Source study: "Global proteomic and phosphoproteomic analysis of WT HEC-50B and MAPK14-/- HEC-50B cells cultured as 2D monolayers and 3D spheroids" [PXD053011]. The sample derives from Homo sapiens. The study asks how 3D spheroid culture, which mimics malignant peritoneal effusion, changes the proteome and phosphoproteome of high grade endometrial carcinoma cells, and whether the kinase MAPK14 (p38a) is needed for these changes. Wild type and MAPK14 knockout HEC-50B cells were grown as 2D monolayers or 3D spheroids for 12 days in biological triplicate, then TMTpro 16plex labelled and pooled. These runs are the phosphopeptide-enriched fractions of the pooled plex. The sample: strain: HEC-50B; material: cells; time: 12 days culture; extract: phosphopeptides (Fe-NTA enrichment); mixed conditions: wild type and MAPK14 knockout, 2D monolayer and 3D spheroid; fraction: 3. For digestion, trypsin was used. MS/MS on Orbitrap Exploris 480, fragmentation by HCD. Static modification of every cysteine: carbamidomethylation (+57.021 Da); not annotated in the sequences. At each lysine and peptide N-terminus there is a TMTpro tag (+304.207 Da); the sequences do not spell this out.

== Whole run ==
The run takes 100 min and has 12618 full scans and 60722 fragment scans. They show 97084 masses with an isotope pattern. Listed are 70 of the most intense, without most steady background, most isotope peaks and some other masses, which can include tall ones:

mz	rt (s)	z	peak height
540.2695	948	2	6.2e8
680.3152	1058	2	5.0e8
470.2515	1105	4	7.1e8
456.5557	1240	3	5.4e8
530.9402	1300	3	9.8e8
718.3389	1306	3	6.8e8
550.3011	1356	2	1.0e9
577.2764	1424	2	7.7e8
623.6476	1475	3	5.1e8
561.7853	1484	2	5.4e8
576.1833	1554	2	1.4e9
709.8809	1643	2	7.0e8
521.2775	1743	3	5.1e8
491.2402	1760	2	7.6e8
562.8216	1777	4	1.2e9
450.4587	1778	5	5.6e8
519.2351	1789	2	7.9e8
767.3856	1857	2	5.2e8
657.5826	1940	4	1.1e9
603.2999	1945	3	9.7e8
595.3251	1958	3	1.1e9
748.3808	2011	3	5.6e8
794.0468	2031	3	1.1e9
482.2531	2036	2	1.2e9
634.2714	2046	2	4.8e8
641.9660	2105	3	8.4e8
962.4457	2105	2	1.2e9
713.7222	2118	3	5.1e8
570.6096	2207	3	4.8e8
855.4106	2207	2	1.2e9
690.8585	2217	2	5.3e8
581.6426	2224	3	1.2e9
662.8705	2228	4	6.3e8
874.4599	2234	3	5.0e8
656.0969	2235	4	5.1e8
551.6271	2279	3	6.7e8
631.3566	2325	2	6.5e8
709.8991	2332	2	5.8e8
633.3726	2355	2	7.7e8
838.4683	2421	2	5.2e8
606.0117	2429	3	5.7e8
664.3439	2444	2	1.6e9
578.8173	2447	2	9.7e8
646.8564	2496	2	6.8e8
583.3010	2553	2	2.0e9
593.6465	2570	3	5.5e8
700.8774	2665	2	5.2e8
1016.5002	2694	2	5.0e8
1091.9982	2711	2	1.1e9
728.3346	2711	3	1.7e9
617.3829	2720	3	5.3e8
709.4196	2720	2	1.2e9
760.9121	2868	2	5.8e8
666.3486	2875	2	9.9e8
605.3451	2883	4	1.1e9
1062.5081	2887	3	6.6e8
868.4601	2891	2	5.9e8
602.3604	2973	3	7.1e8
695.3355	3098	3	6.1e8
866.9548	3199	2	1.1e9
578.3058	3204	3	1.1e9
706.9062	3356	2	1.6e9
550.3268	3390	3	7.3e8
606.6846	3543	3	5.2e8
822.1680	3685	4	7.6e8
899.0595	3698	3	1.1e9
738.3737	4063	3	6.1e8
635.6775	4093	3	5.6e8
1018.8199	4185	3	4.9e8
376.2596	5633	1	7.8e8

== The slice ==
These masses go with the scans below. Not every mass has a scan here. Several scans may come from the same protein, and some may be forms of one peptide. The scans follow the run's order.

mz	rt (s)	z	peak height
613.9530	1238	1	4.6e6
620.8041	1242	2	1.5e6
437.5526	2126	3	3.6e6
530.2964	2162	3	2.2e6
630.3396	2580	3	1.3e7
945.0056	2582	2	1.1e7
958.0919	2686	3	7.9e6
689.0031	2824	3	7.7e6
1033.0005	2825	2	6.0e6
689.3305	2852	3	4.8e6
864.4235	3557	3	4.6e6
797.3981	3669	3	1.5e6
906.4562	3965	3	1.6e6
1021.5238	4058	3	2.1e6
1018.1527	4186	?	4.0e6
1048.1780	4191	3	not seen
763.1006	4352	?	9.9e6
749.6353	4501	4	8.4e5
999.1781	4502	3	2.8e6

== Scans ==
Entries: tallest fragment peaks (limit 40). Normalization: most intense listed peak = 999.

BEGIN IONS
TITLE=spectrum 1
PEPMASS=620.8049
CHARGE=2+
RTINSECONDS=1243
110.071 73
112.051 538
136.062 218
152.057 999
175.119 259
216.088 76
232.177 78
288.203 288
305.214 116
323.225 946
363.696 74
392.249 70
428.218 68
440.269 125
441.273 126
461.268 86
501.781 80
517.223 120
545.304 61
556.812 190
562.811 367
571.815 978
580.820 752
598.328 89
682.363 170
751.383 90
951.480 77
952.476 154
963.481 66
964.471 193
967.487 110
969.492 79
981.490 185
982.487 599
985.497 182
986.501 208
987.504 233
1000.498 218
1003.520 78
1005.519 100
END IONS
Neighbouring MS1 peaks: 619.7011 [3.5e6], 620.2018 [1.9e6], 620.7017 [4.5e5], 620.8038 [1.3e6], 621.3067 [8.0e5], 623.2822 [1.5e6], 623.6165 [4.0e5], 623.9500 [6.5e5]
Peak annotations: 175.119 -> y1 | 288.203 -> y2 | 545.304 -> y4 | 682.363 -> y5 | 392.249 -> b1 | 751.383 -> y6-H3PO4 | 461.268 -> b2-H3PO4 | 598.328 -> b3-H3PO4 | 363.696 -> b4-H3PO4++ | 428.218 -> b5-H3PO4++ | 571.815 -> precursor-H3PO4++ | 110.071 -> immonium H | 305.214 -> cleaved tag
Possible identities:
1. SS[Phospho]HQELR | secure
From: Rho guanine nucleotide exchange factor 17 (ARHGEF17, Q96PE2)

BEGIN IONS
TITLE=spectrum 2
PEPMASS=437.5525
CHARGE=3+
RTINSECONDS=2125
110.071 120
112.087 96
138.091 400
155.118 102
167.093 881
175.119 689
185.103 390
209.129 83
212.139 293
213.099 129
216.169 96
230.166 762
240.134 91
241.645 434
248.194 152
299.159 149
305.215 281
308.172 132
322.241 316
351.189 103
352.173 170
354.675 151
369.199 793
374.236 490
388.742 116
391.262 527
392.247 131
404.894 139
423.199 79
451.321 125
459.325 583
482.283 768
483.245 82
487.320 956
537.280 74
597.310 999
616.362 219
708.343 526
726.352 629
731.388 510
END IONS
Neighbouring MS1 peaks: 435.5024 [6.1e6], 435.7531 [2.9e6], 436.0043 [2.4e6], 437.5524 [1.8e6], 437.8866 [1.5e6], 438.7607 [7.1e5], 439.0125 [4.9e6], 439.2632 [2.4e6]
Peak annotations: 175.119 -> y1 | 482.283 -> y4 | 241.645 -> y4++ | 597.310 -> y5 | 299.159 -> y5++ | 726.352 -> y6 | 708.343 -> y6-H2O | 354.675 -> y6-H2O++ | 487.320 -> b2-H3PO4 | 616.362 -> b3-H3PO4 | 731.388 -> b4-H3PO4 | 404.894 -> precursor-H3PO4+++ | 308.172 -> internal-GLH | 423.199 -> internal-DGLH | 110.071 -> immonium H | 112.087 -> immonium R-NH3 | 305.215 -> cleaved tag
Possible identities:
1. LS[Phospho]EDGLHR | uncertain
2. LS[Phospho]EDLGHR | uncertain
The order of two neighbouring residues is in doubt.
From: Transcription factor ETV6 (ETV6, P41212), if the peptide is right

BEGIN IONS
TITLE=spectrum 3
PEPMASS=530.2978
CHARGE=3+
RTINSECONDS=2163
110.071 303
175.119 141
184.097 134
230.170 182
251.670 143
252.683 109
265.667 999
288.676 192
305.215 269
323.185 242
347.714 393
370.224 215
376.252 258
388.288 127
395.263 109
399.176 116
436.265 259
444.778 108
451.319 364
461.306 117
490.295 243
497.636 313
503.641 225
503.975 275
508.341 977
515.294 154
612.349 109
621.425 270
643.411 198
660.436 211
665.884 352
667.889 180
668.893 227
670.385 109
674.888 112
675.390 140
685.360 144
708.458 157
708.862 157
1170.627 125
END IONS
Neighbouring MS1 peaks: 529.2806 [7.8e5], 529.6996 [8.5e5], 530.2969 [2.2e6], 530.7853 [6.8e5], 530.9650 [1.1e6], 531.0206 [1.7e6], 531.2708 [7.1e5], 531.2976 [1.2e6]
Peak annotations: 451.319 -> y1 | 508.341 -> y2 | 621.425 -> y3 | 395.263 -> y5++ | 288.676 -> b2++ | 323.185 -> b3-H3PO4++ | 497.636 -> precursor-H3PO4+++ | 305.215 -> cleaved tag
Possible identities:
1. RDS[Phospho]GPAIGK | secure
From: Zinc finger protein with KRAB and SCAN domains 1 (ZKSCAN1, P17029)

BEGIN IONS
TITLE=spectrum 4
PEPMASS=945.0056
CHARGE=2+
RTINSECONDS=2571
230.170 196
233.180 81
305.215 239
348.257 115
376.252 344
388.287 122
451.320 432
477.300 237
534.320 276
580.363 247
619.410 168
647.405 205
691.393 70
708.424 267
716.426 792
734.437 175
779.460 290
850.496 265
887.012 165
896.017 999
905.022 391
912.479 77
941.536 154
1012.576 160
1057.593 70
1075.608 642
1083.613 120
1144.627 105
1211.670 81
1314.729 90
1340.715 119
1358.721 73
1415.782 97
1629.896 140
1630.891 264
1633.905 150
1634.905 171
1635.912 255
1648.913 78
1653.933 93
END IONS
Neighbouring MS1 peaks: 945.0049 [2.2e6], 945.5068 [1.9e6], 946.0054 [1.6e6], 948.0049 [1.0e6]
Peak annotations: 451.320 -> y1 | 580.363 -> y2 | 708.424 -> y3 | 779.460 -> y4 | 850.496 -> y5 | 1075.608 -> y7 | 376.252 -> b1 | 477.300 -> b2 | 534.320 -> b3 | 647.405 -> b4 | 691.393 -> y3-NH3 | 1057.593 -> y7-H2O | 1144.627 -> y8-H3PO4 | 1314.729 -> y10-H3PO4 | 1415.782 -> y11-H3PO4 | 716.426 -> b5-H3PO4 | 941.536 -> b7-H3PO4 | 1012.576 -> b8-H3PO4 | 1083.613 -> b9-H3PO4 | 1211.670 -> b10-H3PO4 | 1340.715 -> b11-H3PO4 | 348.257 -> a1 | 619.410 -> a4 | 896.017 -> precursor-H3PO4++ | 305.215 -> cleaved tag
Possible identities:
1. ATGLS[Phospho]PQAAQEK | secure
From: Zinc finger protein with KRAB and SCAN domains 1 (ZKSCAN1, P17029)

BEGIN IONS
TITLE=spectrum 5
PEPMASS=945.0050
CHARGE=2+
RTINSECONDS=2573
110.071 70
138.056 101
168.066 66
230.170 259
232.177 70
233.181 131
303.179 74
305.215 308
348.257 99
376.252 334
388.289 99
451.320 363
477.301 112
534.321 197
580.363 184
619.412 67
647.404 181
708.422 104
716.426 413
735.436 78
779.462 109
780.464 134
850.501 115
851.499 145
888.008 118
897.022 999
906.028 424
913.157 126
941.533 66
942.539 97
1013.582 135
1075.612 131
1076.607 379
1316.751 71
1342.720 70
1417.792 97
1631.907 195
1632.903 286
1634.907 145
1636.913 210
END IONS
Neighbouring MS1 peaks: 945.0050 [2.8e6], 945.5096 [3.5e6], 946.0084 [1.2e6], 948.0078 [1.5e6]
The same precursor as scan 4 and at about the same time. The peaks in common include that scan's b3, b4, y1, y2, y3, y4, y5 and y7.
Peak annotations: 451.320 -> y1 | 580.363 -> y2 | 708.422 -> y3 | 779.462 -> y4 | 850.501 -> y5 | 1075.612 -> y7 | 376.252 -> b1 | 477.301 -> b2 | 534.321 -> b3 | 647.404 -> b4 | 716.426 -> b5-H3PO4 | 941.533 -> b7-H3PO4 | 348.257 -> a1 | 619.412 -> a4 | 305.215 -> cleaved tag
Possible identities:
1. ATGLS[Phospho]PQAAQEK | secure
From: Zinc finger protein with KRAB and SCAN domains 1 (ZKSCAN1, P17029)

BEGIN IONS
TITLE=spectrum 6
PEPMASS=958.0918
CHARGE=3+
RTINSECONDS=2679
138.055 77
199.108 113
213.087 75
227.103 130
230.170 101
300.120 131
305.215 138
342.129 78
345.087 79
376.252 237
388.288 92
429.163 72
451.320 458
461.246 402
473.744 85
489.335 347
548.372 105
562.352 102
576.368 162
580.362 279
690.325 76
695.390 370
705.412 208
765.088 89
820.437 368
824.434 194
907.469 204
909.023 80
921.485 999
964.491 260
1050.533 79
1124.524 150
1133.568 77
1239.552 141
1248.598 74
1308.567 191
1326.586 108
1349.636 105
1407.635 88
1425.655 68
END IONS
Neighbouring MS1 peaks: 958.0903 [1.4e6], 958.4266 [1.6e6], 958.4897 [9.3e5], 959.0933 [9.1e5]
Peak annotations: 451.320 -> y1 | 580.362 -> y2 | 695.390 -> y3 | 824.434 -> y4 | 921.485 -> y5 | 461.246 -> y5++ | 1050.533 -> y6 | 376.252 -> b1 | 489.335 -> b2 | 576.368 -> b3 | 705.412 -> b4 | 820.437 -> b5 | 907.469 -> b6 | 964.491 -> b7 | 1124.524 -> b8 | 1239.552 -> b9 | 1326.586 -> b10 | 1425.655 -> b11 | 562.352 -> y2-H2O | 1133.568 -> y7-H3PO4 | 1248.598 -> y8-H3PO4 | 1349.636 -> y9-H3PO4 | 1308.567 -> b10-H2O | 1407.635 -> b11-H2O | 548.372 -> a3 | 199.108 -> internal-EP-CO | 227.103 -> internal-EP | 342.129 -> internal-PED | 305.215 -> cleaved tag
Possible identities:
1. AISEDSGCDSVTDT[Phospho]EPEDEK | probable
From: Phosphoinositide 3-kinase adapter protein 1 (PIK3AP1, Q6ZUJ8)

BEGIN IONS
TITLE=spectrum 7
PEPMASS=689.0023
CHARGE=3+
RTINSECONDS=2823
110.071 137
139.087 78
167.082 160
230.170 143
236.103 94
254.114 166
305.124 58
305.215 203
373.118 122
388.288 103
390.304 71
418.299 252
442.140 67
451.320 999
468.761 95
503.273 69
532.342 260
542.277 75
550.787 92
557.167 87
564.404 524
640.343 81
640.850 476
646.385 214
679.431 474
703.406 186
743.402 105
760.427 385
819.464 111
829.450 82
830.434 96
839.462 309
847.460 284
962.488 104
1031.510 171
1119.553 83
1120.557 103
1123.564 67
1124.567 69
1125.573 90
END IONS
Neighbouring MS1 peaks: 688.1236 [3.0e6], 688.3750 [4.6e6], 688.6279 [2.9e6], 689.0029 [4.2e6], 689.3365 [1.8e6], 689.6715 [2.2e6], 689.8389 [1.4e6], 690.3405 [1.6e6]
Peak annotations: 451.320 -> y1 | 564.404 -> y2 | 679.431 -> y3 | 839.462 -> y4 | 468.761 -> y5++ | 418.299 -> b1 | 532.342 -> b2 | 646.385 -> b3 | 703.406 -> b4 | 760.427 -> b5 | 847.460 -> b6 | 962.488 -> b7 | 503.273 -> y6-H3PO4++ | 1120.557 -> y7-H3PO4 | 743.402 -> b5-NH3 | 829.450 -> b6-H2O | 830.434 -> b6-NH3 | 1031.510 -> b8-H3PO4 | 390.304 -> a1 | 819.464 -> a6 | 373.118 -> internal-PCD | 305.215 -> cleaved tag
Possible identities:
1. LNNGGSDS[Phospho]PCDLK | secure
From: Rab11 family-interacting protein 2 (RAB11FIP2, Q7L804)

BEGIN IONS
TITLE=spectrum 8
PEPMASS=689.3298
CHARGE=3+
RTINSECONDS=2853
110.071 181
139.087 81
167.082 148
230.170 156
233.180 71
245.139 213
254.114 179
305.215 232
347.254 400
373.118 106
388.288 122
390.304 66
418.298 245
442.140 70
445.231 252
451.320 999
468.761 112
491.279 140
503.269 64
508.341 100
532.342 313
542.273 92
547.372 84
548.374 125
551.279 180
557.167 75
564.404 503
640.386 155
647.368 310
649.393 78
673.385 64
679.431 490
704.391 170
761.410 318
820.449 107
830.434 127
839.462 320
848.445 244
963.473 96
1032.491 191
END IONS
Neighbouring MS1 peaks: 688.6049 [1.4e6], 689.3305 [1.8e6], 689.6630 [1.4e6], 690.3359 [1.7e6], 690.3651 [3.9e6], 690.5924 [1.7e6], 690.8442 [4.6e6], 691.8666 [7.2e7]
Compared with scan 7, this peptide measures about 0.98 Da heavier. Recurring here: scan 7's b1, b2, y1, y2, y3, y4 and y5++. Moved by the same mass: scan 7's b3 to 647.368, b4 to 704.391, b5 to 761.410, b6 to 848.445, b7 to 963.473.
Peak annotations: 451.320 -> y1 | 564.404 -> y2 | 679.431 -> y3 | 839.462 -> y4 | 468.761 -> y5++ | 418.298 -> b1 | 532.342 -> b2 | 647.368 -> b3 | 704.391 -> b4 | 761.410 -> b5 | 848.445 -> b6 | 963.473 -> b7 | 503.269 -> y6-H3PO4++ | 830.434 -> b6-H2O | 1032.491 -> b8-H3PO4 | 390.304 -> a1 | 820.449 -> a6 | 373.118 -> internal-PCD | 305.215 -> cleaved tag
Possible identities:
1. LNN[Deamidated]GGSDS[Phospho]PCDLK | probable
From: Rab11 family-interacting protein 2 (RAB11FIP2, Q7L804)

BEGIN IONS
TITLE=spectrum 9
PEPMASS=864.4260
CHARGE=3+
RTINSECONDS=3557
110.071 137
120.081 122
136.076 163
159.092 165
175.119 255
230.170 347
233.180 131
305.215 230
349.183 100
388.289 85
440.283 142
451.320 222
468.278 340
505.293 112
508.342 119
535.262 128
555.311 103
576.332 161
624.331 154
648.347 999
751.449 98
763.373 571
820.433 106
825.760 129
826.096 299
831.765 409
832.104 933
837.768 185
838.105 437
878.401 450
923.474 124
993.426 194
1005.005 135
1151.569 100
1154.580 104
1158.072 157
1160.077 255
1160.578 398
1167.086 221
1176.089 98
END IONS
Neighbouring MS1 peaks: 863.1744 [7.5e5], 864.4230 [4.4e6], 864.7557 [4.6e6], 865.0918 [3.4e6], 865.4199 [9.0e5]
Peak annotations: 175.119 -> y1 | 349.183 -> y3 | 535.262 -> y4 | 648.347 -> y5 | 763.373 -> y6 | 878.401 -> y7 | 993.426 -> y8 | 820.433 -> y11++ | 468.278 -> b1 | 555.311 -> b2 | 624.331 -> b3-H3PO4 | 923.474 -> b11-H3PO4++ | 1160.077 -> b15-H3PO4++ | 440.283 -> a1 | 831.765 -> precursor-H3PO4+++ | 136.076 -> immonium Y | 159.092 -> immonium W | 305.215 -> cleaved tag | 832.104 -> precursor-H3PO4+++ isotope | 1160.578 -> b15-H3PO4++ isotope
Possible identities:
1. YSS[Phospho]TETLKDDDLWSSR | favoured
2. YSST[Phospho]ETLKDDDLWSSR | outside chance
Localization is not certain.
From: Rho guanine nucleotide exchange factor 17 (ARHGEF17, Q96PE2)

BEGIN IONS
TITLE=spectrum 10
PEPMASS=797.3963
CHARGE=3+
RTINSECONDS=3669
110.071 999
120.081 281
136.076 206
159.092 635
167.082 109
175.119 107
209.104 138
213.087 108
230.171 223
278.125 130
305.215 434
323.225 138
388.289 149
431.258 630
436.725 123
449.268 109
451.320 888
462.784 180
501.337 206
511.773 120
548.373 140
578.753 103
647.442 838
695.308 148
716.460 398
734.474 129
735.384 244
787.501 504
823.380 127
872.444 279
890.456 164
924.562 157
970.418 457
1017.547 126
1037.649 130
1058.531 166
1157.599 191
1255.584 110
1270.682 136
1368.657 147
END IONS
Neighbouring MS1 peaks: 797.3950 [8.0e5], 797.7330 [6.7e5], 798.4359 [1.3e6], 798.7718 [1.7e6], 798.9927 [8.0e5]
Peak annotations: 451.320 -> y1 | 647.442 -> y3 | 511.773 -> y6++ | 970.418 -> b6 | 1368.657 -> b9 | 716.460 -> y4-H3PO4 | 787.501 -> y5-H3PO4 | 924.562 -> y6-H3PO4 | 462.784 -> y6-H3PO4++ | 1037.649 -> y7-H3PO4 | 431.258 -> b2-H3PO4 | 695.308 -> b4-H2O | 872.444 -> b6-H3PO4 | 1058.531 -> b7-H3PO4 | 1157.599 -> b8-H3PO4 | 1270.682 -> b9-H3PO4 | 209.104 -> internal-HA | 110.071 -> immonium H | 159.092 -> immonium W | 305.215 -> cleaved tag
Possible identities:
1. GS[Phospho]PSQEWVIHAS[Phospho]PVK | favoured
2. GSPS[Phospho]QEWVIHAS[Phospho]PVK | outside chance
Localization is not certain.
From: Kinesin-like protein KIF24 (KIF24, Q5T7B8)

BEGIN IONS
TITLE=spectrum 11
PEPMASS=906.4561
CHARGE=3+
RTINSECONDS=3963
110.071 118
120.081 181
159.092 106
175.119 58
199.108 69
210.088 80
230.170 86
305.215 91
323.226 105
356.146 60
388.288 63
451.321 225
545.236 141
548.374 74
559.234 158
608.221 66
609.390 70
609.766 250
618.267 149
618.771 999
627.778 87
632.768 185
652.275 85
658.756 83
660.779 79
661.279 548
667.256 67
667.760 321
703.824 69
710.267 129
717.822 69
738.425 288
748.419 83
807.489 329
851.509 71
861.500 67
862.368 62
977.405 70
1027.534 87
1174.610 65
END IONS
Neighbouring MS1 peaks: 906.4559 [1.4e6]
Peak annotations: 451.321 -> y1 | 609.390 -> y3 | 807.489 -> y5 | 1027.534 -> b7 | 1174.610 -> b8 | 120.081 -> immonium F | 305.215 -> cleaved tag
Possible identities:
1. SFSLSSNFTT[Phospho]PEEVPTGTK | favoured
2. SFSLSSNFT[Phospho]TPEEVPTGTK | outside chance
Localization is not certain.
From: Zinc finger protein with KRAB and SCAN domains 1 (ZKSCAN1, P17029)

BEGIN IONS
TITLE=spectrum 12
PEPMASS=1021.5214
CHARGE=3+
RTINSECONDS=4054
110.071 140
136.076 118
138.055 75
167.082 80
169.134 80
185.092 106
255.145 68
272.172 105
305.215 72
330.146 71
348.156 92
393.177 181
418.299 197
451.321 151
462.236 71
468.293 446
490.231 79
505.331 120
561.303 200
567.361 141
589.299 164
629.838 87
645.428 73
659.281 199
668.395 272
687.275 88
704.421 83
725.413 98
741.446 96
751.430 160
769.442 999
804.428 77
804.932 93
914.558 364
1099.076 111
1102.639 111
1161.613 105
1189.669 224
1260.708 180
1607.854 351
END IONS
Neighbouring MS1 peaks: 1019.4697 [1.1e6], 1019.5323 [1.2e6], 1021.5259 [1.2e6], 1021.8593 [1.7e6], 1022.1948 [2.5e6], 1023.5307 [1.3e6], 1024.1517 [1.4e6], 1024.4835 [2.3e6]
Peak annotations: 272.172 -> y2 | 468.293 -> y4 | 567.361 -> y5 | 704.421 -> y6 | 914.558 -> y8 | 1102.639 -> y10 | 1189.669 -> y11 | 1260.708 -> y12 | 1607.854 -> y15 | 804.428 -> y15++ | 418.299 -> b1 | 505.331 -> b2 | 668.395 -> b3 | 769.442 -> b4 | 255.145 -> y2-NH3 | 751.430 -> b4-H2O | 1161.613 -> b8-H3PO4 | 741.446 -> a4 | 167.082 -> internal-PS-H2O | 185.092 -> internal-PS | 330.146 -> internal-PSY-H2O | 348.156 -> internal-PSY | 687.275 -> internal-PPES[Phospho]PV | 110.071 -> immonium H | 136.076 -> immonium Y | 305.215 -> cleaved tag | 804.932 -> y15++ isotope
Possible identities:
1. ISYTPPES[Phospho]PVPSYASSTPLHVPVPR | secure
From: Transcription factor ETV6 (ETV6, P41212)

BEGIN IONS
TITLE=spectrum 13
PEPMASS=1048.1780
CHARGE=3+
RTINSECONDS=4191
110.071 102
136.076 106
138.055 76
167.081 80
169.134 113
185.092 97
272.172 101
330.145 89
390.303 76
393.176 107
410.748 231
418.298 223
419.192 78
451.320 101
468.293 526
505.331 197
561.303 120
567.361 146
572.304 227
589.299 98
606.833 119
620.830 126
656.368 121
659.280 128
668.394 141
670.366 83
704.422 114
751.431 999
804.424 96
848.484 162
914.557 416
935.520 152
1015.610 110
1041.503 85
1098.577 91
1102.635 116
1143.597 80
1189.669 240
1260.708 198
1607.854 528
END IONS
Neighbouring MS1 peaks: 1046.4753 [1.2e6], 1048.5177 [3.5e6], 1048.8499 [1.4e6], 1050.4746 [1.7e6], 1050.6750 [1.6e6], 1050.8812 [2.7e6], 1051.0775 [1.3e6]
Compared with scan 12, the neutral mass is about 79.97 Da heavier. The peaks in common include that scan's y5, y6, y8, y10, y11, y12, y15 and y15++.
Peak annotations: 272.172 -> y2 | 468.293 -> y4 | 567.361 -> y5 | 704.422 -> y6 | 914.557 -> y8 | 1015.610 -> y9 | 1102.635 -> y10 | 1189.669 -> y11 | 1260.708 -> y12 | 1607.854 -> y15 | 804.424 -> y15++ | 418.298 -> b1 | 505.331 -> b2 | 668.394 -> b3 | 1041.503 -> y19-H2O++ | 1098.577 -> y21-H3PO4++ | 751.431 -> b4-H3PO4 | 848.484 -> b5-H3PO4 | 390.303 -> a1 | 167.081 -> internal-PS-H2O | 185.092 -> internal-PS | 419.192 -> internal-PSYA | 110.071 -> immonium H | 136.076 -> immonium Y
Possible identities:
1. ISYT[Phospho]PPES[Phospho]PVPSYASSTPLHVPVPR | secure
From: Transcription factor ETV6 (ETV6, P41212)

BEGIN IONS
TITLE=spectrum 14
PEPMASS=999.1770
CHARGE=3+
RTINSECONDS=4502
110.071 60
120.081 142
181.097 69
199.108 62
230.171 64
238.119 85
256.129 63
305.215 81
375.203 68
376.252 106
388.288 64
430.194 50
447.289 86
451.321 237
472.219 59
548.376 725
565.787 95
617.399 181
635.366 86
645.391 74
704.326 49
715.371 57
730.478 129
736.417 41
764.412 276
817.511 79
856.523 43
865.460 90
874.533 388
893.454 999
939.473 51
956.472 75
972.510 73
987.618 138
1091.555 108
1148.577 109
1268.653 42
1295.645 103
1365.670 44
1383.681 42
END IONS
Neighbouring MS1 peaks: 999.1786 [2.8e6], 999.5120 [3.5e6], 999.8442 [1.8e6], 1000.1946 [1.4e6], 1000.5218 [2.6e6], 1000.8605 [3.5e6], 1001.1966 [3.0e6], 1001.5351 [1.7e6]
Peak annotations: 451.321 -> y1 | 548.376 -> y2 | 715.371 -> y3 | 972.510 -> y6 | 376.252 -> b1 | 447.289 -> b2 | 635.366 -> b4 | 764.412 -> b5 | 893.454 -> b6 | 1091.555 -> b8 | 1148.577 -> b9 | 1295.645 -> b10 | 617.399 -> y3-H3PO4 | 730.478 -> y4-H3PO4 | 817.511 -> y5-H3PO4 | 874.533 -> y6-H3PO4 | 987.618 -> y7-H3PO4 | 736.417 -> a5 | 865.460 -> a6 | 181.097 -> internal-PT-H2O | 199.108 -> internal-PT | 238.119 -> internal-PTG-H2O | 256.129 -> internal-PTG | 430.194 -> internal-DSNL | 120.081 -> immonium F | 305.215 -> cleaved tag
Possible identities:
1. AATSEEPTGFSVDSNLLGSLS[Phospho]PK | secure
From: Rho guanine nucleotide exchange factor 17 (ARHGEF17, Q96PE2)

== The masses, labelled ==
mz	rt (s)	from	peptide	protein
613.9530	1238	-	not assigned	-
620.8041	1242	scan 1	SS[Phospho]HQELR	ARHGEF17
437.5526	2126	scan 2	LS[Phospho]EDGLHR (uncertain)	ETV6, if the peptide is right
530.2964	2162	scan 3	RDS[Phospho]GPAIGK	ZKSCAN1
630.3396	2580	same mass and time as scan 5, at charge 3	ATGLS[Phospho]PQAAQEK	ZKSCAN1
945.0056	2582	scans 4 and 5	ATGLS[Phospho]PQAAQEK	ZKSCAN1
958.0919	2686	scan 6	AISEDSGCDSVTDT[Phospho]EPEDEK	PIK3AP1
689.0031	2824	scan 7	LNNGGSDS[Phospho]PCDLK	RAB11FIP2
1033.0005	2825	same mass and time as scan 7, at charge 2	LNNGGSDS[Phospho]PCDLK	RAB11FIP2
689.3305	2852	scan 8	LNN[Deamidated]GGSDS[Phospho]PCDLK	RAB11FIP2
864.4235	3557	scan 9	YSS[Phospho]TETLKDDDLWSSR (site uncertain)	ARHGEF17
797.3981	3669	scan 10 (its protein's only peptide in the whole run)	GS[Phospho]PSQEWVIHAS[Phospho]PVK (site uncertain)	KIF24 (rests on one peptide)
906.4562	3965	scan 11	SFSLSSNFTT[Phospho]PEEVPTGTK (site uncertain)	ZKSCAN1
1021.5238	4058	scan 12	ISYTPPES[Phospho]PVPSYASSTPLHVPVPR	ETV6
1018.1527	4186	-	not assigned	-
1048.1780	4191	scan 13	ISYT[Phospho]PPES[Phospho]PVPSYASSTPLHVPVPR	ETV6
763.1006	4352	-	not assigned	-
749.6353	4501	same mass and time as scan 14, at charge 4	AATSEEPTGFSVDSNLLGSLS[Phospho]PK	ARHGEF17
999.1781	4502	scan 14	AATSEEPTGFSVDSNLLGSLS[Phospho]PK	ARHGEF17

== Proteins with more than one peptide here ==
- Scans 1, 9 and 14: 3 peptides of Rho guanine nucleotide exchange factor 17 (ARHGEF17, Q96PE2). These scans cover residues 393-408, 744-766 and 929-935 of its 2063 residues.
- Scans 3, 4, 5 and 11: 3 peptides of Zinc finger protein with KRAB and SCAN domains 1 (ZKSCAN1, P17029). These scans cover residues 9-20, 328-336 and 357-375 of its 563 residues.